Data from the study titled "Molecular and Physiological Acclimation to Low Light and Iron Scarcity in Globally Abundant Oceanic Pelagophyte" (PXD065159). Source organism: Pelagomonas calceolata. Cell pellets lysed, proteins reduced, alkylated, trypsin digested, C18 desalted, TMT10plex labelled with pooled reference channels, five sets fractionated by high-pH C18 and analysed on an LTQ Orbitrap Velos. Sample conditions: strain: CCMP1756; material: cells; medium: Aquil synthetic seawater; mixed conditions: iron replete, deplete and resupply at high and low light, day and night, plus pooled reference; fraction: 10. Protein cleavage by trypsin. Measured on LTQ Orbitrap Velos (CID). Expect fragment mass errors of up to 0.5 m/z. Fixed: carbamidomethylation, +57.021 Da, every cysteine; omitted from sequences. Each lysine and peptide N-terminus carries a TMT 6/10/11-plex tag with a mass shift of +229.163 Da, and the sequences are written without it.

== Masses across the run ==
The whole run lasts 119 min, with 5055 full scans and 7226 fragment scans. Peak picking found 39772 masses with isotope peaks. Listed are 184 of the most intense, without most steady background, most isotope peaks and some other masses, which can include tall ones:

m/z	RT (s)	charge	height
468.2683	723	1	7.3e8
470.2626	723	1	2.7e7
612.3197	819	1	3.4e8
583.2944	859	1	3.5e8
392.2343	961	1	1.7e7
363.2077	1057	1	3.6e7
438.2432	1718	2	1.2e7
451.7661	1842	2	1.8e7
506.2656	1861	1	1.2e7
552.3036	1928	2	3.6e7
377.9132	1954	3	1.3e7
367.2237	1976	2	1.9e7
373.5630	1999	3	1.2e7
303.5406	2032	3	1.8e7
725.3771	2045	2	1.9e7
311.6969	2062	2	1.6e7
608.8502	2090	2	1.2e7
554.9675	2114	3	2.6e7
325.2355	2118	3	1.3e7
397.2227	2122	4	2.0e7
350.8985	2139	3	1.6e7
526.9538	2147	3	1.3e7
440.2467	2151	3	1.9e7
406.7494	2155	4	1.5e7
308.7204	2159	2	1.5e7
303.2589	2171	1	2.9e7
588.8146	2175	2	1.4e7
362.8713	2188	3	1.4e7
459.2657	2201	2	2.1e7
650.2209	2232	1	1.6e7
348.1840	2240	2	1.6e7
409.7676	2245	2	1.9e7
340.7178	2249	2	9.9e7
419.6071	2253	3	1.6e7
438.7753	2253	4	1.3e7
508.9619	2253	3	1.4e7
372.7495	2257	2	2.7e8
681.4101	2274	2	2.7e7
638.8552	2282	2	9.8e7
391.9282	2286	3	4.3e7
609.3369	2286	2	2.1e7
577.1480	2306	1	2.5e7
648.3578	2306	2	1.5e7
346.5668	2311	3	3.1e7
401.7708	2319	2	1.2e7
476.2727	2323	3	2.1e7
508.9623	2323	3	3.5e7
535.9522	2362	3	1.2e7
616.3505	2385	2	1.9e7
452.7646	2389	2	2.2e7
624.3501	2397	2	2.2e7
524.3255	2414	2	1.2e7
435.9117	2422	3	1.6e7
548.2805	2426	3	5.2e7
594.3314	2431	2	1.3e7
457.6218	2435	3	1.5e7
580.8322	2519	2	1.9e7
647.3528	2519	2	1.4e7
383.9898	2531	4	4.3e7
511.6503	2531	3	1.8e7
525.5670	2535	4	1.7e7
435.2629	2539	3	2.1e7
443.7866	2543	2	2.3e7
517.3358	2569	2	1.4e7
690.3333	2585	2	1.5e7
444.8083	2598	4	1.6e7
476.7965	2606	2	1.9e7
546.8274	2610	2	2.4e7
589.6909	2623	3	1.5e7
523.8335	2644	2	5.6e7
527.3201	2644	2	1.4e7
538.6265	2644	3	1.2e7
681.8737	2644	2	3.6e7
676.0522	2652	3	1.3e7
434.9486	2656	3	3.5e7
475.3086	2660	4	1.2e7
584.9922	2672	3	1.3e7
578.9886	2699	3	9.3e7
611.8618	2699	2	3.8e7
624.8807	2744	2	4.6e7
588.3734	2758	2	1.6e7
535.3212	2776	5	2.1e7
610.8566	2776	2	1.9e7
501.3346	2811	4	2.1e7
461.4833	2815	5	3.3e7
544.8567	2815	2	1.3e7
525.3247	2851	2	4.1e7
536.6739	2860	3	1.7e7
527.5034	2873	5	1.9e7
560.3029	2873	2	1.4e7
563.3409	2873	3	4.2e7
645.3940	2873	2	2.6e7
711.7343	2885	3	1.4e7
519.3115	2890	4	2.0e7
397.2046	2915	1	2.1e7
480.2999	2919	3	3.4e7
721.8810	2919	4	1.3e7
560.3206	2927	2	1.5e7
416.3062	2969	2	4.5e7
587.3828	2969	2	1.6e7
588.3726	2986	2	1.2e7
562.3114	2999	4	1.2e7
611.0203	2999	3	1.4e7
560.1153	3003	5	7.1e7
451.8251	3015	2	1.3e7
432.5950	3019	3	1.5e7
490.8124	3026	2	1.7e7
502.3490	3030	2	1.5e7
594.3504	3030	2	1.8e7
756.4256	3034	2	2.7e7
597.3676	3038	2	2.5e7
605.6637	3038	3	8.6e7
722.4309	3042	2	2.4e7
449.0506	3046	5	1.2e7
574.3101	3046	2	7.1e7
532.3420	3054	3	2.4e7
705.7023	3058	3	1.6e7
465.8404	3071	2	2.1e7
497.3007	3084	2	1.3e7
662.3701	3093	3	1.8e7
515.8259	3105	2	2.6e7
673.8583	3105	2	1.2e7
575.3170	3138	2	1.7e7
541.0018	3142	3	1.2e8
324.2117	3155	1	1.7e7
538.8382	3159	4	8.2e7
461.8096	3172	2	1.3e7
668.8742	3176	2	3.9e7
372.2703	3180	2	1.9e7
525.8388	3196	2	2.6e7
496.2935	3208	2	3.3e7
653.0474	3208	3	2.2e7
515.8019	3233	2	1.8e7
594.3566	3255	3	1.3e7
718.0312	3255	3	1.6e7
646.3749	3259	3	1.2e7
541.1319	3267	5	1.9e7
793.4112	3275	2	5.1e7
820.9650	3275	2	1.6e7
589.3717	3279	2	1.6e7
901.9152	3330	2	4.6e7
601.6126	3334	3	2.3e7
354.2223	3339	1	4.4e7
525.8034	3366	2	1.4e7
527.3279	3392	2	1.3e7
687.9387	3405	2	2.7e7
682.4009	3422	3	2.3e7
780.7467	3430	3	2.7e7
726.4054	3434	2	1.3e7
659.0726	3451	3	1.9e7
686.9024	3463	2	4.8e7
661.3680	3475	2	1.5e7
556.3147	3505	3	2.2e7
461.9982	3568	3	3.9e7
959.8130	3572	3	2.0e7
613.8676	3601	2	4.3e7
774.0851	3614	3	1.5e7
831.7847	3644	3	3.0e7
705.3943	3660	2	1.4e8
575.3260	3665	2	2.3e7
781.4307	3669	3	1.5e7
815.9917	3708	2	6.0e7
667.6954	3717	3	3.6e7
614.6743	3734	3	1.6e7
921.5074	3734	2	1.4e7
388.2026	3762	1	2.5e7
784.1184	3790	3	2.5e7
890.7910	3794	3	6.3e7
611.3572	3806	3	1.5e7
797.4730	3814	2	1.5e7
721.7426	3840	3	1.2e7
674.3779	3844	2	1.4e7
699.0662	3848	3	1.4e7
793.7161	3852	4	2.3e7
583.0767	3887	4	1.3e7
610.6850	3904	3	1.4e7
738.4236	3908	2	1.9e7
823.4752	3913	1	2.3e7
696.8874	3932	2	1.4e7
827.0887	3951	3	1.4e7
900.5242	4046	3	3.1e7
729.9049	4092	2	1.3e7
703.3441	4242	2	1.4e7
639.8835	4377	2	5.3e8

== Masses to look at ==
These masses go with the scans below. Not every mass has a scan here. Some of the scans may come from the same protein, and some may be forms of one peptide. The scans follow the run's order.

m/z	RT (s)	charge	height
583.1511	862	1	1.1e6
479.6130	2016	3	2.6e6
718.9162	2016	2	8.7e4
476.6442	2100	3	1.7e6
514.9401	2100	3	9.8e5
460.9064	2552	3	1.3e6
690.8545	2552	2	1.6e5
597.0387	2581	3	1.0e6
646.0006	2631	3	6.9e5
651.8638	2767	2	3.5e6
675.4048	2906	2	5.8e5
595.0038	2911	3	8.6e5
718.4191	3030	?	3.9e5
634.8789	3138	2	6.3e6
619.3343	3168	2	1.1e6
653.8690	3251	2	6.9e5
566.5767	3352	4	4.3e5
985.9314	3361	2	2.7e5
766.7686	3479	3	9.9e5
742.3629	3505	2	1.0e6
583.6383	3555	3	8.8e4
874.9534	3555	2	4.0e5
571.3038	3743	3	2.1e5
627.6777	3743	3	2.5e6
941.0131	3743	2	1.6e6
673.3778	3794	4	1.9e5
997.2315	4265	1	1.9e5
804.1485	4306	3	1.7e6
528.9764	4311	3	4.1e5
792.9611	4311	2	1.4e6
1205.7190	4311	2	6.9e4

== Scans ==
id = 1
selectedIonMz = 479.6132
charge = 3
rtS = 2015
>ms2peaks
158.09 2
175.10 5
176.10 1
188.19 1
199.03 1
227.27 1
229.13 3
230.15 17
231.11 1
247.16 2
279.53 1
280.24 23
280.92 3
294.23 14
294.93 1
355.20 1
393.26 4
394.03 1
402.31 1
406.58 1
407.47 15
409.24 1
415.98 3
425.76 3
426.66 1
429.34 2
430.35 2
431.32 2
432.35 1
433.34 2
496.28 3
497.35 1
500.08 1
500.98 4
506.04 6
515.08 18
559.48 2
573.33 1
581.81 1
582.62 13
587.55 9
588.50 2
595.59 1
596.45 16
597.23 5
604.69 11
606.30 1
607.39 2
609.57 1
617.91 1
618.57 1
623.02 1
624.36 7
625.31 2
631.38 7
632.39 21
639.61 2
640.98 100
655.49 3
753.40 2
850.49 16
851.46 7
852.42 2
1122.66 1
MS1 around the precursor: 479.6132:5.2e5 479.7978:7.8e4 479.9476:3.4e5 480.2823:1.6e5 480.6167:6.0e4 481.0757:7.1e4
Matched peaks: y1 at 175.10 | y4 at 496.28 | y5 at 624.36 | y7 at 850.49 | y7^2 at 425.76 | b1 at 587.55 | b1^2 at 294.23 | b3^2 at 407.47 | b5^2 at 515.08 | b6^2 at 596.45 | y1-NH3 at 158.09 | y2-NH3 at 229.13 | b5-H2O^2 at 506.04 | b1+i at 588.50 | y5+i at 625.31 | y7+i at 851.46
Best hit: KPEQSYAR
How sure: 99%
Protein: Uncharacterized protein (PECAL_4P28050, A0A8J2SYJ8)

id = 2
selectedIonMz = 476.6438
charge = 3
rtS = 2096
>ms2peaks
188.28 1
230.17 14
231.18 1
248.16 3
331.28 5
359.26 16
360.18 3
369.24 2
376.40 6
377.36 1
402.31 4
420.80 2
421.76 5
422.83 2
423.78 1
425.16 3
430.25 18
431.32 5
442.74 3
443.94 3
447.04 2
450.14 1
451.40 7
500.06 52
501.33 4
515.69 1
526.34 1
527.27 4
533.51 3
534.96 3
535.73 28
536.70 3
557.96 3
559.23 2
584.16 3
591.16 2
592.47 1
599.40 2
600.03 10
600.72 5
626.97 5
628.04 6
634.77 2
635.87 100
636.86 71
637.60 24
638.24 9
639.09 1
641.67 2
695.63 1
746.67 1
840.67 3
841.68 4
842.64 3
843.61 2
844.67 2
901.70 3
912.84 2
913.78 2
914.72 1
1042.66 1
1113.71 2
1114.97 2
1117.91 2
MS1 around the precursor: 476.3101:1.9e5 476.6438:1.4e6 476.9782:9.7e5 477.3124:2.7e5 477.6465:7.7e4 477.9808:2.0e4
Matched peaks: y1 at 376.40 | y4 at 901.70 | y4^2 at 451.40 | y5^2 at 500.06 | y6^2 at 535.73 | b1 at 359.26 | b2 at 430.25 | b3 at 527.27 | a1 at 331.28 | a2 at 402.31 | b1+i at 360.18 | y1+i at 377.36 | b2+i at 431.32
Best hit: EAPPAKK
How sure: 99%
Protein: Uncharacterized protein (PECAL_1P02270, A0A8J2SAP8)

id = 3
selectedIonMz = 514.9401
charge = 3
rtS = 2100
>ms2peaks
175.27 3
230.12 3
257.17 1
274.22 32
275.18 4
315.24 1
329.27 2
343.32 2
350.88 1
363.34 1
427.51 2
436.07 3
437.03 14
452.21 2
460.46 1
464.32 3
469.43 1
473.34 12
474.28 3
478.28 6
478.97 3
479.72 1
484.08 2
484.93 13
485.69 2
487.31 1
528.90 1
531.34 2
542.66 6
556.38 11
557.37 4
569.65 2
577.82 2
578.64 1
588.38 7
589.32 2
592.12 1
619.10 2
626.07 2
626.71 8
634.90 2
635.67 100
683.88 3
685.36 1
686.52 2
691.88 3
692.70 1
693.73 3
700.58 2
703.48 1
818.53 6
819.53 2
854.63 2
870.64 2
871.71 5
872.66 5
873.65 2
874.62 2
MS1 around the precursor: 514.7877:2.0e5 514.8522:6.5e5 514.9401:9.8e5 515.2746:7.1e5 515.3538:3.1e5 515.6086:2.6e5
Matched peaks: y1 at 175.27 | y2 at 274.22 | y6 at 588.38 | b1 at 329.27 | b6 at 818.53 | b7^2 at 478.28 | b11^2 at 635.67 | b11-H2O^2 at 626.71 | y6+i at 589.32 | b6+i at 819.53
Best hit: VTTTADHGAADVR
How sure: 99%
Protein: serine C-palmitoyltransferase (PECAL_2P16090, A0A8J2SDQ8)

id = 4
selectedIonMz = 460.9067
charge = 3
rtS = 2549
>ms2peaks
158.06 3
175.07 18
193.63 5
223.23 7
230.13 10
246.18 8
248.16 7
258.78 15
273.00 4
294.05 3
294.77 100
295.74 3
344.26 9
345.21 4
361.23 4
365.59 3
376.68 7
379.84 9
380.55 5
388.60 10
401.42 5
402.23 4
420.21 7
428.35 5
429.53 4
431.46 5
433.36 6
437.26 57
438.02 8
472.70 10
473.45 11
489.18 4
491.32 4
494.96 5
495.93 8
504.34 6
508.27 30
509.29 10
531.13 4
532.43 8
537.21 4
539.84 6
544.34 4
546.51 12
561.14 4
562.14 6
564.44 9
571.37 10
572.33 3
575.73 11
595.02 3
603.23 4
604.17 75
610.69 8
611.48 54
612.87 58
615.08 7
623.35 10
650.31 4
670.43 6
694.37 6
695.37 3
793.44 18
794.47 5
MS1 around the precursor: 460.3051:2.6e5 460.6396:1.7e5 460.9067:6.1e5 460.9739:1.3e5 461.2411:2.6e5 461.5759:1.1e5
Matched peaks: y1 at 175.07 | y3 at 437.26 | y4 at 508.27 | y5 at 623.35 | y6 at 694.37 | y7 at 793.44 | b2 at 473.45 | b3^2 at 294.77 | b4^2 at 344.26 | b5^2 at 379.84 | b7^2 at 472.70 | b8^2 at 546.51 | b9^2 at 604.17 | y3-NH3 at 420.21 | b3-NH3 at 571.37 | b4-NH3 at 670.43 | y4+i at 509.29 | b3-NH3+i at 572.33 | y6+i at 695.37 | y7+i at 794.47
Best hit: RSDVADAFDR
How sure: 99%
Protein: Uncharacterized protein (PECAL_4P28050, A0A8J2SYJ8)

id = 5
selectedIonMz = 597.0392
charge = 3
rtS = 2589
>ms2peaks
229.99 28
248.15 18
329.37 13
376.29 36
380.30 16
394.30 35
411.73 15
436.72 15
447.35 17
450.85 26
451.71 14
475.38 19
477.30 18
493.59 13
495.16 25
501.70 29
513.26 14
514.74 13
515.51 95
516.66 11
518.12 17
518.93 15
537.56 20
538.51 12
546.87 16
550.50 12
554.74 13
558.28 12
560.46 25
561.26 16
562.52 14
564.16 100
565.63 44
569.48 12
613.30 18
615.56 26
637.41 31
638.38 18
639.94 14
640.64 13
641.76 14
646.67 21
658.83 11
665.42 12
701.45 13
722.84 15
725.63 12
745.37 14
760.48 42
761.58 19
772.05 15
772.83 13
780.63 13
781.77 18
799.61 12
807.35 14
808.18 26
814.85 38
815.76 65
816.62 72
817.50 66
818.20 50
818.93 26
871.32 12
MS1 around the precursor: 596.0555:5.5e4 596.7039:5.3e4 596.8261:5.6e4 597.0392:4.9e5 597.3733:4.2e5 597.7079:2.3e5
Matched peaks: y1 at 376.29 | y2 at 477.30 | y5 at 760.48 | b3^2 at 394.30 | b4^2 at 450.85 | b5^2 at 515.51 | b7^2 at 613.30 | y3 or b6^2 at 564.16 | y5+i at 761.58
Best hit: AKEIEPVSTK
How sure: 99%
Protein: Uncharacterized protein (PECAL_4P28050, A0A8J2SYJ8)

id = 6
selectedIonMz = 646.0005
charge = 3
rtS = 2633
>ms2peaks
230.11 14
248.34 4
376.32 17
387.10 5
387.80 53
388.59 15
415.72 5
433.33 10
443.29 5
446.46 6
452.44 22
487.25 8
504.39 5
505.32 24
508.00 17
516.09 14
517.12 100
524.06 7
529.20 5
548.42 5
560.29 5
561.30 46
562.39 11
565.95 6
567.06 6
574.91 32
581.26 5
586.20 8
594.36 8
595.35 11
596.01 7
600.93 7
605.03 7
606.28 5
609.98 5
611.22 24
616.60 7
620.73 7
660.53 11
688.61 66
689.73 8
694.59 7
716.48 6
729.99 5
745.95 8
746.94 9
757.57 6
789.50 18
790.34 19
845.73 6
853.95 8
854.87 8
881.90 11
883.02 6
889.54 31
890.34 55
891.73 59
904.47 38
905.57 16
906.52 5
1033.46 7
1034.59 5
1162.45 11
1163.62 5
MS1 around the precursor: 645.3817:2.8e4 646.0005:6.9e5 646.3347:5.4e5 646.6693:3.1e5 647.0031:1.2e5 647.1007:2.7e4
Matched peaks: y1 at 376.32 | y2 at 505.32 | y4^2 at 387.80 | y5^2 at 452.44 | y9^2 at 688.61 | y10^2 at 745.95 | b3 at 561.30 | b4 at 660.53 | b5 at 789.50 | b6 at 904.47 | b7 at 1033.46 | b8 at 1162.45 | b10^2 at 716.48 | y4-NH3 at 757.57 | y6-H2O^2 at 508.00 | y6^2 or b7^2 at 517.12 | b3+i at 562.39 | b6+i at 905.57 | b7+i at 1034.59 | b8+i at 1163.62
Best hit: SEDVEDEELREK
How sure: 99%
Protein: DUF1996 domain-containing protein (PECAL_1P32120, A0A8J2WFR6)

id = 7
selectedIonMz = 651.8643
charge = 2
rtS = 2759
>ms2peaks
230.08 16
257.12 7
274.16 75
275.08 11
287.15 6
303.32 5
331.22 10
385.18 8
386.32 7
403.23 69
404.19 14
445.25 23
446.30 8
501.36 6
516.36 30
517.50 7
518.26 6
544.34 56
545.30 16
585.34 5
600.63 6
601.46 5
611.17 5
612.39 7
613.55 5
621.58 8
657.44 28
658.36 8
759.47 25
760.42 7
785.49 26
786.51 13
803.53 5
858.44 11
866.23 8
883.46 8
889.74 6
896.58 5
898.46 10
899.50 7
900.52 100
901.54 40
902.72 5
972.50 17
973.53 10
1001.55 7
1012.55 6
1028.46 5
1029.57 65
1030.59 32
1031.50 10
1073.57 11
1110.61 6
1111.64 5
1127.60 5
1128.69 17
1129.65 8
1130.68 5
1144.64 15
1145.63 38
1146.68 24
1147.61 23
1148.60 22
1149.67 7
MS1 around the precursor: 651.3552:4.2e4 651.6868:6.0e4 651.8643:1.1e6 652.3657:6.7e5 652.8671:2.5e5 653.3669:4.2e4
Matched peaks: y2 at 274.16 | y3 at 403.23 | y6 at 759.47 | y7 at 858.44 | y8 at 972.50 | b1 at 331.22 | b2 at 445.25 | b3 at 544.34 | b4 at 657.44 | b5 at 785.49 | b6 at 900.52 | b7 at 1029.57 | b8 at 1128.69 | y2-NH3 at 257.12 | y3-H2O at 385.18 | b6-NH3 at 883.46 | b7-NH3 at 1012.55 | b8-H2O at 1110.61 | a1 at 303.32 | a3 at 516.36 | a7 at 1001.55 | y3+i at 404.19 | b2+i at 446.30 | b3+i at 545.30 | b4+i at 658.36 | y6+i at 760.42 | b5+i at 786.51 | b6+i at 901.54 | y8+i at 973.53 | b7+i at 1030.59 | b8+i at 1129.65
Best hit: TNVIQDEVR
How sure: 99%
Protein: Aconitate hydratase B (PCAL00307_LOCUS7771, A0A7S3ZSJ6)

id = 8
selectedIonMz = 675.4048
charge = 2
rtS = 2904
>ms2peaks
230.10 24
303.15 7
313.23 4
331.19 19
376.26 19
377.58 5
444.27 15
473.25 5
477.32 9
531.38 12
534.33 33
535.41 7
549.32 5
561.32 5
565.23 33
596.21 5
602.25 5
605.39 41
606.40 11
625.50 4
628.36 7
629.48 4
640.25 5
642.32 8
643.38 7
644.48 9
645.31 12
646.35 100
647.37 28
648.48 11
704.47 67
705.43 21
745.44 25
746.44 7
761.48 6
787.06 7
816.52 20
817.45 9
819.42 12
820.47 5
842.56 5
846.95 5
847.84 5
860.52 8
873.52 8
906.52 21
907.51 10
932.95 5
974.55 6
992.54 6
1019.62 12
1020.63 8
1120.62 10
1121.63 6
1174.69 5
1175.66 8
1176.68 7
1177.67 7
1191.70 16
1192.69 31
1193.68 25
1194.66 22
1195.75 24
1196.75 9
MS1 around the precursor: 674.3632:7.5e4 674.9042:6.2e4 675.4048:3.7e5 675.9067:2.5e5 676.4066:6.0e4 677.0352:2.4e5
Matched peaks: y1 at 376.26 | y2 at 477.32 | y3 at 534.33 | y4 at 605.39 | y5 at 704.47 | y6 at 819.42 | y7 at 906.52 | y8 at 1019.62 | b1 at 331.19 | b2 at 444.27 | b3 at 531.38 | b4 at 646.35 | b5 at 745.44 | b6 at 816.52 | b7 at 873.52 | b8 at 974.55 | b4-H2O at 628.36 | y3+i at 535.41 | y4+i at 606.40 | b4+i at 647.37 | y5+i at 705.43 | b5+i at 746.44 | b6+i at 817.45 | y6+i at 820.47 | y7+i at 907.51 | y8+i at 1020.63
Best hit: TLSDVAGTK
How sure: 99%
Protein: Aconitate hydratase B (PCAL00307_LOCUS7771, A0A7S3ZSJ6)

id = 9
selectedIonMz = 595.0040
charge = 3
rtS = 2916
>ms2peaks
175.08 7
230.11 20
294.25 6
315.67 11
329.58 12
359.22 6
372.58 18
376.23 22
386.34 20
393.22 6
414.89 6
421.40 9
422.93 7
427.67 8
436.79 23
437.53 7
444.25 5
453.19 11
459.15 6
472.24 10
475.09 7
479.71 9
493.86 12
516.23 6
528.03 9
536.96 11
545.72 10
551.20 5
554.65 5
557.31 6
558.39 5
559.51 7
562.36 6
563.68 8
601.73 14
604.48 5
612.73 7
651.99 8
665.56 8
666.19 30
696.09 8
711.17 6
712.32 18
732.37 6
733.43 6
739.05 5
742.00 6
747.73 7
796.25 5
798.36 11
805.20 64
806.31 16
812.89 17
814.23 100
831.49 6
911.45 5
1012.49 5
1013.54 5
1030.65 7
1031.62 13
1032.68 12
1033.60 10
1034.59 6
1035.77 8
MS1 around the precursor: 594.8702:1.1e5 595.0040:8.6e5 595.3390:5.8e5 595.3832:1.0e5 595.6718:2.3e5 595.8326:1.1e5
Matched peaks: y1 at 175.08 | y3 at 453.19 | y5 at 711.17 | y6 at 798.36 | y7 at 911.45 | y8 at 1012.49 | b1^2 at 294.25 | b3^2 at 386.34 | b4^2 at 436.79 | b6^2 at 536.96 | b7^2 at 601.73 | b8^2 at 666.19 | b9^2 at 747.73 | b10^2 at 805.20 | b6-H2O^2 at 528.03 | a1 at 559.51
Best hit: KALTISEEYDR
How sure: 99%
Protein: Glucose-6-phosphate 1-epimerase (PCAL00307_LOCUS22313, A0A7S4A8D9)

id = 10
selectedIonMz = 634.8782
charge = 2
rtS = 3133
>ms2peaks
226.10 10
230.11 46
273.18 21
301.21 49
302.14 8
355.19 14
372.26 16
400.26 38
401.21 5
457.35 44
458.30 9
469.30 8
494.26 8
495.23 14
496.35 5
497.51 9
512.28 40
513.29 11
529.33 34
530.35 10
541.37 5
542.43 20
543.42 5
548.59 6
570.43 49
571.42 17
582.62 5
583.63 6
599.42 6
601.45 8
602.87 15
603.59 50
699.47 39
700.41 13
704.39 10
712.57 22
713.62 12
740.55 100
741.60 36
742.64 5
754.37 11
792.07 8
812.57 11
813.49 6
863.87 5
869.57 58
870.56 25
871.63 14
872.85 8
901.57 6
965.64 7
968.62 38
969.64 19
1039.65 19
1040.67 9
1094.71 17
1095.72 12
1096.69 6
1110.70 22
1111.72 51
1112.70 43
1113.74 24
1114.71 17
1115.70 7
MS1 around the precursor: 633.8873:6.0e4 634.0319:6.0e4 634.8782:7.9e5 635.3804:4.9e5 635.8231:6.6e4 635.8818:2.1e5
Matched peaks: y4 at 529.33 | y6 at 699.47 | y7 at 812.57 | y8 at 869.57 | y9 at 968.62 | b1 at 301.21 | b2 at 400.26 | b3 at 457.35 | b4 at 570.43 | b6 at 740.55 | b8 at 965.64 | b9 at 1094.71 | y4-NH3 at 512.28 | a1 at 273.18 | a2 at 372.26 | a4 at 542.43 | a5 at 599.42 | a6 at 712.57 | b2+i at 401.21 | b3+i at 458.30 | y4-NH3+i at 513.29 | y4+i at 530.35 | b4+i at 571.42 | y6+i at 700.41 | b6+i at 741.60 | y7+i at 813.49 | y8+i at 870.56 | y9+i at 969.64 | b9+i at 1095.72
Best hit: AVGLGLPQER
How sure: 95%
Protein: Sulfatase N-terminal domain-containing protein (PCAL00307_LOCUS10466, A0A7S3ZVJ1)

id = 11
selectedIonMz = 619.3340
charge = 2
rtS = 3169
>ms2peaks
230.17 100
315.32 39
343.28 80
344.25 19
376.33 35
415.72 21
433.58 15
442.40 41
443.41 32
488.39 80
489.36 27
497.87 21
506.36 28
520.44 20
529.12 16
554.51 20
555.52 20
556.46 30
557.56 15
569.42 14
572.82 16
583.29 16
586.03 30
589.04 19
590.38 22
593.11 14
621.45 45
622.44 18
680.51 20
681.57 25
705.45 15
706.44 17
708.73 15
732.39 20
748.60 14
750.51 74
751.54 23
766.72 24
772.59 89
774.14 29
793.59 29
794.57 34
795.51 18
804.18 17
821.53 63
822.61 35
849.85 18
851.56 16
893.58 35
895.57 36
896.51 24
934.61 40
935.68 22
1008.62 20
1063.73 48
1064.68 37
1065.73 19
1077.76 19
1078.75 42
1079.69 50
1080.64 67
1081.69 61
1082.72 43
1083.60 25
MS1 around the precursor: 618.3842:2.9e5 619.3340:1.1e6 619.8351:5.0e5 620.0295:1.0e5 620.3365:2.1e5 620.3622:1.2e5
Matched peaks: y4 at 488.39 | y7 at 895.57 | b1 at 343.28 | b2 at 506.36 | b3 at 621.45 | b4 at 750.51 | b5 at 821.53 | b6 at 934.61 | b7 at 1063.73 | a1 at 315.32 | y6 or b4-H2O at 732.39 | y4+i at 489.36 | b3+i at 622.44 | b4+i at 751.54 | b5+i at 822.61 | y7+i at 896.51 | b6+i at 935.68 | b7+i at 1064.68
Best hit: LYDEALER
How sure: 95%
Protein: Clathrin/coatomer adaptor adaptin-like N-terminal domain-containing protein (PECAL_4P08370, A0A8J2SNG3)

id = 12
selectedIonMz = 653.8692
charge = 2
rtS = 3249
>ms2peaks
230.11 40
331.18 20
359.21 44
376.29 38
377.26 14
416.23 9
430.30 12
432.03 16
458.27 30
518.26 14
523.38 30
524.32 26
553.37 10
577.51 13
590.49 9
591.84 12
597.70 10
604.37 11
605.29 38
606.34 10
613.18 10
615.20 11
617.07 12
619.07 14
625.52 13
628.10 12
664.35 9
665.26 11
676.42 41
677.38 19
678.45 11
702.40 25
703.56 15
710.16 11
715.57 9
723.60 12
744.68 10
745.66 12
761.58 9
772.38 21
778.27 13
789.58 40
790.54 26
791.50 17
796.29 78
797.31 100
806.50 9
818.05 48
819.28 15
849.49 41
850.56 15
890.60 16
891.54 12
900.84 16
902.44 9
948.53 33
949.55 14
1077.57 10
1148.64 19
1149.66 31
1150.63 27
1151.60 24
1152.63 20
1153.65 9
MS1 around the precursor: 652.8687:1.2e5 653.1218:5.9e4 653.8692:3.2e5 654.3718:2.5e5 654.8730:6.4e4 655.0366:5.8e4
Matched peaks: y5 at 518.26 | y7 at 702.40 | y8 at 849.49 | y9 at 948.53 | b1 at 359.21 | b2 at 458.27 | b3 at 605.29 | b4 at 676.42 | b5 at 789.58 | b6 at 890.60 | a1 at 331.18 | a2 at 430.30 | b3+i at 606.34 | b4+i at 677.38 | b5+i at 790.54 | y8+i at 850.56 | y9+i at 949.55
Best hit: EVFAITGQGR
How sure: 99%
Protein: EGF-like domain-containing protein (PECAL_6P09450, A0A8J2T2U4)

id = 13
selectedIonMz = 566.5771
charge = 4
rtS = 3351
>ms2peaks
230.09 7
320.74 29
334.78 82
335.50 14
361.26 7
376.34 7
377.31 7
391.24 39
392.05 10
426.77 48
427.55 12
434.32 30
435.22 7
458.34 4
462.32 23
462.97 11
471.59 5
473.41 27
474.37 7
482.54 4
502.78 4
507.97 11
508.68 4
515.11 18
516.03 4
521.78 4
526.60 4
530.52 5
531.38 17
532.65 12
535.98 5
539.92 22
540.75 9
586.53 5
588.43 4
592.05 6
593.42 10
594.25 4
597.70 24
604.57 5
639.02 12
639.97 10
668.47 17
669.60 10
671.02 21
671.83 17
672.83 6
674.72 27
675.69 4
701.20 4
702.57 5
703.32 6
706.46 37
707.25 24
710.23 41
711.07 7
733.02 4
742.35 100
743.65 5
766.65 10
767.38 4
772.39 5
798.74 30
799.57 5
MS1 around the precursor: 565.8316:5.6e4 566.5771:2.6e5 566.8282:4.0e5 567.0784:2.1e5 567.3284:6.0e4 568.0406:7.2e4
Matched peaks: y1 at 376.34 | y2 at 473.41 | y5^2 at 539.92 | y7^2 at 671.02 | y8^2 at 706.46 | y9^2 at 742.35 | y10^2 at 798.74 | b2 at 434.32 | b3 at 531.38 | b4 at 668.47 | b4^2 at 334.78 | b5^2 at 391.24 | b6^2 at 426.77 | b7^2 at 462.32 | b8^2 at 535.98 | b9^2 at 593.42 | y6^2 or b12^3 at 597.70 | b2+i at 435.22 | y2+i at 474.37
Best hit: GFPHLAAFDKM(ox)TPK
How sure: 99%
Protein: Carboxymuconolactone decarboxylase-like domain-containing protein (PCAL00307_LOCUS1781, A0A7S3ZL55)

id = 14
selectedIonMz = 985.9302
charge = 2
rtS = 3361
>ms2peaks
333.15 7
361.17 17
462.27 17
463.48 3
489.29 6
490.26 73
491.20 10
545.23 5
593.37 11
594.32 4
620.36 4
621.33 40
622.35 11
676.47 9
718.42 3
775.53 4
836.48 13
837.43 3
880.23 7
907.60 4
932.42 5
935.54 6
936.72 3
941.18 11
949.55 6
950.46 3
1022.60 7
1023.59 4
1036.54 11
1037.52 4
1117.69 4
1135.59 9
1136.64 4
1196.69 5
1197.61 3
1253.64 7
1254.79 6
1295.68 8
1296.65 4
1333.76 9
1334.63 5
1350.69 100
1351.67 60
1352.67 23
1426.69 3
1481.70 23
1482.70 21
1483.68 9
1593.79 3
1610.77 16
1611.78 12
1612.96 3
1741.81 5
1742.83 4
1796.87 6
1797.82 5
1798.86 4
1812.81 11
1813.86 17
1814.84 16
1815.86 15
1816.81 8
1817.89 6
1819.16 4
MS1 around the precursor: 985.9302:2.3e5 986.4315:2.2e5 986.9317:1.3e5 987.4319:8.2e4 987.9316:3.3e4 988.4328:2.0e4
Matched peaks: y5 at 545.23 | y6 at 676.47 | y7 at 836.48 | y8 at 949.55 | y9 at 1036.54 | y10 at 1196.69 | y11 at 1253.64 | y12 at 1350.69 | y13 at 1481.70 | y14 at 1610.77 | b1 at 361.17 | b2 at 490.26 | b3 at 621.33 | b4 at 718.42 | b5 at 775.53 | b6 at 935.54 | b7 at 1022.60 | b8 at 1135.59 | b9 at 1295.68 | b10 at 1426.69 | b11 at 1483.68 | b14 at 1796.87 | y8-NH3 at 932.42 | y14-NH3 at 1593.79 | b8-H2O at 1117.69 | a1 at 333.15 | a2 at 462.27 | a3 at 593.37 | a6 at 907.60 | b2+i at 491.20 | b3+i at 622.35 | y7+i at 837.43 | b6+i at 936.72 | y8+i at 950.46 | b7+i at 1023.59 | y9+i at 1037.52 | b8+i at 1136.64 | y10+i at 1197.61 | y11+i at 1254.79 | b9+i at 1296.65 | y12+i at 1351.67 | y13+i at 1482.70 | y14+i at 1611.78 | b14+i at 1797.82
Best hit: MEMPGCSLCMGNQAR
How sure: 99%
Protein: Aconitate hydratase B (PCAL00307_LOCUS7771, A0A7S3ZSJ6)

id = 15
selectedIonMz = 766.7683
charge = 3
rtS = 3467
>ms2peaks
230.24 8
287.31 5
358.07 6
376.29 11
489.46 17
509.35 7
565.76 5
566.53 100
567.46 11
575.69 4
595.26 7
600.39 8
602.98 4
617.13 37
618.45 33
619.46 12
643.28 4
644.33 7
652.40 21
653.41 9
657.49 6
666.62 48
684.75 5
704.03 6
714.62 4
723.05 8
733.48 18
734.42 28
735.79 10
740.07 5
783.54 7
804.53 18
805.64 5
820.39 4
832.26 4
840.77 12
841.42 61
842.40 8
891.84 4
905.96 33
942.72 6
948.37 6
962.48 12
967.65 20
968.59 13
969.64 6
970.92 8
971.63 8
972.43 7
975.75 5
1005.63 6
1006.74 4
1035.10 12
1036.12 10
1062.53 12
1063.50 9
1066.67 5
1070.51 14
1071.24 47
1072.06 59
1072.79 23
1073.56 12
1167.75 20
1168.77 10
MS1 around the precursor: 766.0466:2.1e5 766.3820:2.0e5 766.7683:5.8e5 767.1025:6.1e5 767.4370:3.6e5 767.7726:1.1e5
Matched peaks: y1 at 376.29 | y2 at 489.46 | y3 at 618.45 | y4 at 733.48 | y5 at 804.53 | y6 at 967.65 | y7 at 1066.67 | y8 at 1167.75 | y12^2 at 942.72 | b1 at 287.31 | b7^2 at 566.53 | b8^2 at 617.13 | b9^2 at 666.62 | b11^2 at 783.54 | b12^2 at 841.42 | b13^2 at 905.96 | y3-H2O at 600.39 | b9-H2O^2 at 657.49 | y3+i at 619.46 | y5+i at 805.64 | y6+i at 968.59 | y8+i at 1168.77
Best hit: GAGPFKDTVYADELK
How sure: 99%
Protein: Carboxymuconolactone decarboxylase-like domain-containing protein (PCAL00307_LOCUS1781, A0A7S3ZL55)

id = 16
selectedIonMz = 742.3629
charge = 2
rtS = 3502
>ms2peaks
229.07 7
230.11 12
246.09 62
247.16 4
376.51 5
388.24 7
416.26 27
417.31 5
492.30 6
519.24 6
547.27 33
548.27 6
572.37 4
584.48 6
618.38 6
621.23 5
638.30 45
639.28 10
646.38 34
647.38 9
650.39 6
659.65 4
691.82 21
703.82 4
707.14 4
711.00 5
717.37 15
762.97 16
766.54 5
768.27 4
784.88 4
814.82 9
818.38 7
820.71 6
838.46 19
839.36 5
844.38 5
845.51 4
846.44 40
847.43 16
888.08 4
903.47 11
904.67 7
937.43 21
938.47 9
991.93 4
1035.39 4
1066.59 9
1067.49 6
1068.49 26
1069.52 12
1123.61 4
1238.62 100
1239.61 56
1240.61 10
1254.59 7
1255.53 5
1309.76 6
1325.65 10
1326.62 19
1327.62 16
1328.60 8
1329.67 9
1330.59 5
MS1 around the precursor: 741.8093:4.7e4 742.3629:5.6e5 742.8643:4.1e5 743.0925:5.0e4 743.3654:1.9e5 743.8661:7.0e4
Matched peaks: y2 at 246.09 | y6 at 638.30 | y8 at 838.46 | y9 at 937.43 | y10 at 1068.49 | b1 at 416.26 | b2 at 547.27 | b3 at 646.38 | b4 at 717.37 | b5 at 846.44 | b6 at 903.47 | b7 at 1066.59 | b8 at 1123.61 | b9 at 1238.62 | b10 at 1309.76 | y2-NH3 at 229.07 | y6-NH3 at 621.23 | a1 at 388.24 | a2 at 519.24 | a3 at 618.38 | b1+i at 417.31 | b2+i at 548.27 | y6+i at 639.28 | b3+i at 647.38 | y8+i at 839.36 | b5+i at 847.43 | y9+i at 938.47 | b7+i at 1067.49 | y10+i at 1069.52 | b9+i at 1239.61
Best hit: WMVAEGYGDAR
How sure: 99%
Protein: Aconitate hydratase B (PCAL00307_LOCUS7771, A0A7S3ZSJ6)

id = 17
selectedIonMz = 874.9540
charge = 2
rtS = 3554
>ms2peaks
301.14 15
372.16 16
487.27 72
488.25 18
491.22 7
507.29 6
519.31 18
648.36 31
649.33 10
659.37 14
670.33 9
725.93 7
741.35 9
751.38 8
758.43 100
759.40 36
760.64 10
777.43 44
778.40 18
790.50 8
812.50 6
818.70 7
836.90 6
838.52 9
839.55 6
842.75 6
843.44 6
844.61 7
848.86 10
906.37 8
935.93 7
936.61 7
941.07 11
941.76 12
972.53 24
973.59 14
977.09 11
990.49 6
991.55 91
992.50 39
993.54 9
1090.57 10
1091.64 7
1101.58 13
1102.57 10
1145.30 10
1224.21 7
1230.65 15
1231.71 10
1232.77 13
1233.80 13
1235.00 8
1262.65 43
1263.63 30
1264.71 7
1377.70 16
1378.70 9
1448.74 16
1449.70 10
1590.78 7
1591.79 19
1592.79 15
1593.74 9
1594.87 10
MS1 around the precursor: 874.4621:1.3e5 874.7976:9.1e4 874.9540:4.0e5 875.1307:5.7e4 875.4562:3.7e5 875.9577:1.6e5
Matched peaks: y5 at 487.27 | y7 at 659.37 | y8 at 758.43 | y10 at 972.53 | y11 at 1101.58 | y12 at 1230.65 | y13 at 1377.70 | y14 at 1448.74 | b1 at 301.14 | b2 at 372.16 | b3 at 519.31 | b4 at 648.36 | b5 at 777.43 | b7 at 991.55 | b8 at 1090.57 | b10 at 1262.65 | y8-NH3 at 741.35 | a3 at 491.22 | y5+i at 488.25 | b4+i at 649.33 | y8+i at 759.40 | b5+i at 778.40 | y10+i at 973.59 | b7+i at 992.50 | b8+i at 1091.64 | y11+i at 1102.57 | y12+i at 1231.71 | b10+i at 1263.63 | y13+i at 1378.70 | y14+i at 1449.70
Best hit: AAFEEVDVGDVAAAR
How sure: 99%
Protein: Pre-mRNA-splicing factor Syf1-like N-terminal HAT-repeats domain-containing protein (PECAL_3P28000, A0A8J2SLT4)

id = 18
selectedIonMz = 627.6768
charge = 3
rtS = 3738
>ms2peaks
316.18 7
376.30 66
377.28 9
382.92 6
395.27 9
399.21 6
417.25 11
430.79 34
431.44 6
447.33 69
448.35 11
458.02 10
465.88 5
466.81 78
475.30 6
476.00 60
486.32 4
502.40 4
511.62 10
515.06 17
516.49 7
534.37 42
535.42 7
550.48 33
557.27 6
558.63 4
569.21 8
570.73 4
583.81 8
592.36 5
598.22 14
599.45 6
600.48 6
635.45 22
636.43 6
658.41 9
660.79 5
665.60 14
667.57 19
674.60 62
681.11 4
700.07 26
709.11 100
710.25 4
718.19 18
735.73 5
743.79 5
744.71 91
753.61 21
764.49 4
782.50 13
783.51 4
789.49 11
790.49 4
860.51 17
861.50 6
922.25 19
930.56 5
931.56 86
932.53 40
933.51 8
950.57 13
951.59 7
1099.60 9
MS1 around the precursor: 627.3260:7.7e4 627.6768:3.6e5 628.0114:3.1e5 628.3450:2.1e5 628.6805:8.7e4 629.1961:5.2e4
Matched peaks: y1 at 376.30 | y2 at 447.33 | y3 at 534.37 | y4 at 635.45 | y5 at 782.50 | y7 at 950.57 | y7^2 at 476.00 | y8^2 at 511.62 | b4 at 658.41 | b5 at 789.49 | b5^2 at 395.27 | b6 at 860.51 | b6^2 at 430.79 | b7 at 931.56 | b8^2 at 515.06 | b9 at 1099.60 | b9^2 at 550.48 | b11^2 at 674.60 | b12^2 at 718.19 | b13^2 at 753.61 | y5-H2O at 764.49 | b11-H2O^2 at 665.60 | b12-H2O^2 at 709.11 | y1+i at 377.28 | y2+i at 448.35 | y3+i at 535.42 | y4+i at 636.43 | y5+i at 783.51 | b5+i at 790.49 | b6+i at 861.50 | b7+i at 932.53 | y7+i at 951.59
Best hit: ADELMAAPAFTSAK
How sure: 99%
Protein: RRM domain-containing protein (PECAL_4P01170, A0A8J2X002)

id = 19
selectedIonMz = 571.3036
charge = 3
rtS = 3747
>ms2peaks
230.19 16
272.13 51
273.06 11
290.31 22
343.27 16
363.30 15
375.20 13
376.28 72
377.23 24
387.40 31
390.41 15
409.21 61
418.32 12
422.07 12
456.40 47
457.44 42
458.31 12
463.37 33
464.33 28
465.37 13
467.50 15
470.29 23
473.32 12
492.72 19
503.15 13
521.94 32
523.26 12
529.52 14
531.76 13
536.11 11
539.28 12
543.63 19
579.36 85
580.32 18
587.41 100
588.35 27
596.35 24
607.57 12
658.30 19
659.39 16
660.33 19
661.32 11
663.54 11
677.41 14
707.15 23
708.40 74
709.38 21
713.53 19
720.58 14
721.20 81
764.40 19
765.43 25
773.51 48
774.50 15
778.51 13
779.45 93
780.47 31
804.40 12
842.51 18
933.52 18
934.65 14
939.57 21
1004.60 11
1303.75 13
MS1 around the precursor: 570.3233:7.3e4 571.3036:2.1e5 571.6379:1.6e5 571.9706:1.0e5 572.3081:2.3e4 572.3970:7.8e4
Matched peaks: y2 at 272.13 | y3 at 409.21 | y5 at 579.36 | y5^2 at 290.31 | y6 at 708.40 | y7 at 779.45 | y7^2 at 390.41 | y8 at 939.57 | y8^2 at 470.29 | y9^3 at 376.28 | b1 at 343.27 | b2 at 456.40 | b3 at 587.41 | b4 at 773.51 | b4^2 at 387.40 | b5 at 933.52 | b6 at 1004.60 | b9 at 1303.75 | b10^2 at 721.20 | y5+i at 580.32 | b3+i at 588.35 | y6+i at 709.38 | b4+i at 774.50 | y7+i at 780.47
Best hit: LIMWCAEGLHPR
How sure: 99%
Protein: Uncharacterized protein (PECAL_1P34420, A0A8J2SCJ7)

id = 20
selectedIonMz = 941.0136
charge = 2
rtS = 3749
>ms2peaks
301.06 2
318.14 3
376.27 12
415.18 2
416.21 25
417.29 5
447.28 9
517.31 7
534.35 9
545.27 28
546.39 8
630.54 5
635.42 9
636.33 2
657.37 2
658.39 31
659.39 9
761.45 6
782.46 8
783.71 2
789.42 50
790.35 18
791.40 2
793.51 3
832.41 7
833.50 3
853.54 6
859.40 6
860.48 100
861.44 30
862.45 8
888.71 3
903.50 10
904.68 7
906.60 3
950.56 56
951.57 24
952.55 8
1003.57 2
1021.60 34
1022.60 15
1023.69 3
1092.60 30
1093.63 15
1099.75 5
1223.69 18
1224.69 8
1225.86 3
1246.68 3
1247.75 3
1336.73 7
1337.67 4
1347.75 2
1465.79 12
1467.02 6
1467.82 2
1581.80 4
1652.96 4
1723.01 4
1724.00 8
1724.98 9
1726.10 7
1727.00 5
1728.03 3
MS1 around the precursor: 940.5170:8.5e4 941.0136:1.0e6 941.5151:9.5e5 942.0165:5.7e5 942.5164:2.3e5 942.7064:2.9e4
The same neutral mass as scan 18, in a different charge state and at about the same time. Recurring here: that scan's b5, b6, y1, y2, y3, y4, y5 and y7.
Matched peaks: y1 at 376.27 | y2 at 447.28 | y3 at 534.35 | y4 at 635.42 | y5 at 782.46 | y6 at 853.54 | y7 at 950.56 | y8 at 1021.60 | y9 at 1092.60 | y10 at 1223.69 | y11 at 1336.73 | y12 at 1465.79 | b2 at 416.21 | b3 at 545.27 | b4 at 658.39 | b5 at 789.42 | b6 at 860.48 | b10 at 1246.68 | b11 at 1347.75 | y8-H2O at 1003.57 | a5 at 761.45 | a6 at 832.41 | a7 at 903.50 | b2+i at 417.29 | b3+i at 546.39 | y4+i at 636.33 | b4+i at 659.39 | b5+i at 790.35 | b6+i at 861.44 | y7+i at 951.57 | y8+i at 1022.60 | y9+i at 1093.63 | y10+i at 1224.69 | b10+i at 1247.75 | y11+i at 1337.67
Best hit: ADELMAAPAFTSAK
How sure: 99%
Protein: RRM domain-containing protein (PECAL_4P01170, A0A8J2X002)

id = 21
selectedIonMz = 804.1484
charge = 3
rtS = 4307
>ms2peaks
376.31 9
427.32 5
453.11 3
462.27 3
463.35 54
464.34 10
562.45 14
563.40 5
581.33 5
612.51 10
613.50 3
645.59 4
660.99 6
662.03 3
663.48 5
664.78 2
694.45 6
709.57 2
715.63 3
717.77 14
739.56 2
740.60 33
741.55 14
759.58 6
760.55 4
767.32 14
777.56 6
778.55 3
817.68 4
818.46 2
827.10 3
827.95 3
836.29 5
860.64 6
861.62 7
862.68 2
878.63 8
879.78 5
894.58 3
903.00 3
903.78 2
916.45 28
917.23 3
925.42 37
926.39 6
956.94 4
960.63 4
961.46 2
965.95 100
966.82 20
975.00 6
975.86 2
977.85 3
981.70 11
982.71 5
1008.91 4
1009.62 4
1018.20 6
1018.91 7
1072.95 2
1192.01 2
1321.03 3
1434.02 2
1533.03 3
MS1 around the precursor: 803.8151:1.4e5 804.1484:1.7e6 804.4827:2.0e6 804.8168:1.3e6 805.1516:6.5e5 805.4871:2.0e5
Matched peaks: y1 at 376.31 | y2 at 463.35 | y3 at 562.45 | y4 at 663.48 | y5 at 777.56 | y6 at 878.63 | y11^2 at 715.63 | y14^2 at 836.29 | b4 at 612.51 | b5 at 740.60 | b7 at 894.58 | b8 at 981.70 | b11^2 at 660.99 | b12 at 1434.02 | b12^2 at 717.77 | b13 at 1533.03 | b13^2 at 767.32 | b14^2 at 817.68 | b16^2 at 925.42 | b18^2 at 1018.20 | y4-H2O at 645.59 | y6-H2O at 860.64 | y6-NH3 at 861.62 | y7-NH3 at 960.63 | y14-H2O^2 at 827.10 | b16-H2O^2 at 916.45 | b17-H2O^2 at 965.95 | y2+i at 464.34 | y3+i at 563.40 | b4+i at 613.50 | b5+i at 741.55 | y6-NH3+i at 862.68 | y6+i at 879.78 | y7-NH3+i at 961.46 | b8+i at 982.71
Best hit: VALVQPGSPLEIVTNTVSK
How sure: 99%
Protein: Uncharacterized protein (PECAL_4P28050, A0A8J2SYJ8)

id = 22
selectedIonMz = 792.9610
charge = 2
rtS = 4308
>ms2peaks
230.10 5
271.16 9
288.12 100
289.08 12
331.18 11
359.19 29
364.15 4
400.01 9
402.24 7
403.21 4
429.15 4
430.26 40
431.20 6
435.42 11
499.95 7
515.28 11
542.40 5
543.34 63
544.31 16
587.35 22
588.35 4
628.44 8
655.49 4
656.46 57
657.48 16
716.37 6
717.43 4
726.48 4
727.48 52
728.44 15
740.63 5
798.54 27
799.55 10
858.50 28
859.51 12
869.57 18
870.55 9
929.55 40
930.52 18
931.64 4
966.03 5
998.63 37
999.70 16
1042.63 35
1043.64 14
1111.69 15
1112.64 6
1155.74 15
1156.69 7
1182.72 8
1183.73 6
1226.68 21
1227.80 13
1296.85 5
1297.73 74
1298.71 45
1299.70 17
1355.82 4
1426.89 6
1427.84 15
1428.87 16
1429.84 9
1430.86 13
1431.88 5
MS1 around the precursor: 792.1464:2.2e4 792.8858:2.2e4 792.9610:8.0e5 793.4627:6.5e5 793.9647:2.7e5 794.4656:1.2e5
Matched peaks: y2 at 288.12 | y3 at 403.21 | y5 at 587.35 | y6 at 716.37 | y8 at 858.50 | y9 at 929.55 | y10 at 1042.63 | y11 at 1155.74 | y12 at 1226.68 | b1 at 359.19 | b2 at 430.26 | b3 at 543.34 | b4 at 656.46 | b5 at 727.48 | b6 at 798.54 | b7 at 869.57 | b8 at 998.63 | b9 at 1111.69 | b10 at 1182.72 | b11 at 1297.73 | y2-NH3 at 271.16 | a1 at 331.18 | a2 at 402.24 | a3 at 515.28 | a4 at 628.44 | b2+i at 431.20 | b3+i at 544.31 | y5+i at 588.35 | b4+i at 657.48 | b5+i at 728.44 | b6+i at 799.55 | y8+i at 859.51 | b7+i at 870.55 | y9+i at 930.52 | b8+i at 999.70 | y10+i at 1043.64 | b9+i at 1112.64 | y11+i at 1156.69 | b10+i at 1183.73 | y12+i at 1227.80 | b11+i at 1298.71
Best hit: EALLAAAELADLR
How sure: 99%
Protein: Uncharacterized protein (PECAL_4P28050, A0A8J2SYJ8)

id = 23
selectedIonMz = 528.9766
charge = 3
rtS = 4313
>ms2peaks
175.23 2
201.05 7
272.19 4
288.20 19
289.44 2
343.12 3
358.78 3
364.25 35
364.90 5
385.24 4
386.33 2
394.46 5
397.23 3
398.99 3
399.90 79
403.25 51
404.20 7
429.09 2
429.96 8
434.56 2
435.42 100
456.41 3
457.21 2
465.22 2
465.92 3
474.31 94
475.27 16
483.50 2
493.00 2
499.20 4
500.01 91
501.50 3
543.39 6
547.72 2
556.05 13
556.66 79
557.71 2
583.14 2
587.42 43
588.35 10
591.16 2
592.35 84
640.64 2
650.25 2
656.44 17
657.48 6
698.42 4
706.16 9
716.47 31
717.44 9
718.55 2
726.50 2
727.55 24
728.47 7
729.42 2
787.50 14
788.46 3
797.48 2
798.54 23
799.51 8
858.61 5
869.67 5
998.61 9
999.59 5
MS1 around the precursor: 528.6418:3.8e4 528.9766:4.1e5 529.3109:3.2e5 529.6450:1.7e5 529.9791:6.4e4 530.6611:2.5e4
The same neutral mass as scan 22, in a different charge state and at about the same time. Shared peaks include scan 22's b6, b7, b8, y2, y3, y5, y6 and y8.
Matched peaks: y1 at 175.23 | y2 at 288.20 | y3 at 403.25 | y4 at 474.31 | y5 at 587.42 | y6 at 716.47 | y6^2 at 358.78 | y7 at 787.50 | y7^2 at 394.46 | y8 at 858.61 | y8^2 at 429.96 | b3 at 543.39 | b4 at 656.44 | b5 at 727.55 | b5^2 at 364.25 | b6 at 798.54 | b6^2 at 399.90 | b7 at 869.67 | b7^2 at 435.42 | b8 at 998.61 | b8^2 at 500.01 | b9^2 at 556.66 | b10^2 at 592.35 | b12^2 at 706.16 | y6-H2O at 698.42 | y3+i at 404.20 | y4+i at 475.27 | y5+i at 588.35 | b4+i at 657.48 | y6+i at 717.44 | b5+i at 728.47 | y7+i at 788.46 | b6+i at 799.51 | b8+i at 999.59
Best hit: EALLAAAELADLR
How sure: 99%
Protein: Uncharacterized protein (PECAL_4P28050, A0A8J2SYJ8)

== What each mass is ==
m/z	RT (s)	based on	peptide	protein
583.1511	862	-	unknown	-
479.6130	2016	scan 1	KPEQSYAR	Uncharacterized protein (A0A8J2SYJ8)
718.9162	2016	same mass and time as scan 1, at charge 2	KPEQSYAR	Uncharacterized protein (A0A8J2SYJ8)
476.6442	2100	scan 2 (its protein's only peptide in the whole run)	EAPPAKK	Uncharacterized protein (A0A8J2SAP8) (rests on one peptide)
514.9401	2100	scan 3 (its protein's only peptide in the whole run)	VTTTADHGAADVR	serine C-palmitoyltransferase (A0A8J2SDQ8) (rests on one peptide)
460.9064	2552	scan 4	RSDVADAFDR	Uncharacterized protein (A0A8J2SYJ8)
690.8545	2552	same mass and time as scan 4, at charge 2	RSDVADAFDR	Uncharacterized protein (A0A8J2SYJ8)
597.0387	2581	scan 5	AKEIEPVSTK	Uncharacterized protein (A0A8J2SYJ8)
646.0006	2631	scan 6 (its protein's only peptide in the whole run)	SEDVEDEELREK	DUF1996 domain-containing protein (A0A8J2WFR6) (rests on one peptide)
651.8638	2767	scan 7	TNVIQDEVR	Aconitate hydratase B (A0A7S3ZSJ6)
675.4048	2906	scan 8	TLSDVAGTK	Aconitate hydratase B (A0A7S3ZSJ6)
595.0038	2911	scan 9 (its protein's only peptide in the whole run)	KALTISEEYDR	Glucose-6-phosphate 1-epimerase (A0A7S4A8D9) (rests on one peptide)
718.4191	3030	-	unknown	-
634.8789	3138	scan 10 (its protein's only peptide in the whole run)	AVGLGLPQER	Sulfatase N-terminal domain-containing protein (A0A7S3ZVJ1) (rests on one peptide)
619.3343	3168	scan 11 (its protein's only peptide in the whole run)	LYDEALER	Clathrin/coatomer adaptor adaptin-like N-terminal domain-containing protein (A0A8J2SNG3) (rests on one peptide)
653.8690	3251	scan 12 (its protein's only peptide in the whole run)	EVFAITGQGR	EGF-like domain-containing protein (A0A8J2T2U4) (rests on one peptide)
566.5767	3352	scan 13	GFPHLAAFDKM(ox)TPK	Carboxymuconolactone decarboxylase-like domain-containing protein (A0A7S3ZL55)
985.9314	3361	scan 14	MEMPGCSLCMGNQAR	Aconitate hydratase B (A0A7S3ZSJ6)
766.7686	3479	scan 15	GAGPFKDTVYADELK	Carboxymuconolactone decarboxylase-like domain-containing protein (A0A7S3ZL55)
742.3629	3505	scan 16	WMVAEGYGDAR	Aconitate hydratase B (A0A7S3ZSJ6)
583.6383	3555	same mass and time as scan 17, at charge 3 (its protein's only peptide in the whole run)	AAFEEVDVGDVAAAR	Pre-mRNA-splicing factor Syf1-like N-terminal HAT-repeats domain-containing protein (A0A8J2SLT4) (rests on one peptide)
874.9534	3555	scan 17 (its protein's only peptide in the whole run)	AAFEEVDVGDVAAAR	Pre-mRNA-splicing factor Syf1-like N-terminal HAT-repeats domain-containing protein (A0A8J2SLT4) (rests on one peptide)
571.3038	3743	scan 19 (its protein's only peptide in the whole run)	LIMWCAEGLHPR	Uncharacterized protein (A0A8J2SCJ7) (rests on one peptide)
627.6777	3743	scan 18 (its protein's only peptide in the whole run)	ADELMAAPAFTSAK	RRM domain-containing protein (A0A8J2X002) (rests on one peptide)
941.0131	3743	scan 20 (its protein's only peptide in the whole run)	ADELMAAPAFTSAK	RRM domain-containing protein (A0A8J2X002) (rests on one peptide)
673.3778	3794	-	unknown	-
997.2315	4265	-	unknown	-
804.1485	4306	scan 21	VALVQPGSPLEIVTNTVSK	Uncharacterized protein (A0A8J2SYJ8)
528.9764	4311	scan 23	EALLAAAELADLR	Uncharacterized protein (A0A8J2SYJ8)
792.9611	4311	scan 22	EALLAAAELADLR	Uncharacterized protein (A0A8J2SYJ8)
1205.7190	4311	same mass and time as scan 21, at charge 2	VALVQPGSPLEIVTNTVSK	Uncharacterized protein (A0A8J2SYJ8)

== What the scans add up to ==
- Scans 1, 4, 5, 21, 22 and 23: 5 peptides of Uncharacterized protein (PECAL_4P28050, A0A8J2SYJ8). These scans cover residues 34-52, 79-86, 183-195, 704-713 and 749-758 of its 948 residues.
- Scans 7, 8, 14 and 16: 4 peptides of Aconitate hydratase B (PCAL00307_LOCUS7771, A0A7S3ZSJ6). These scans cover residues 368-376, 664-674, 728-736 and 799-813 of its 908 residues.
- Scans 13 and 15: 2 peptides of Carboxymuconolactone decarboxylase-like domain-containing protein (PCAL00307_LOCUS1781, A0A7S3ZL55). These scans cover residues 98-111 and 253-267 of its 271 residues.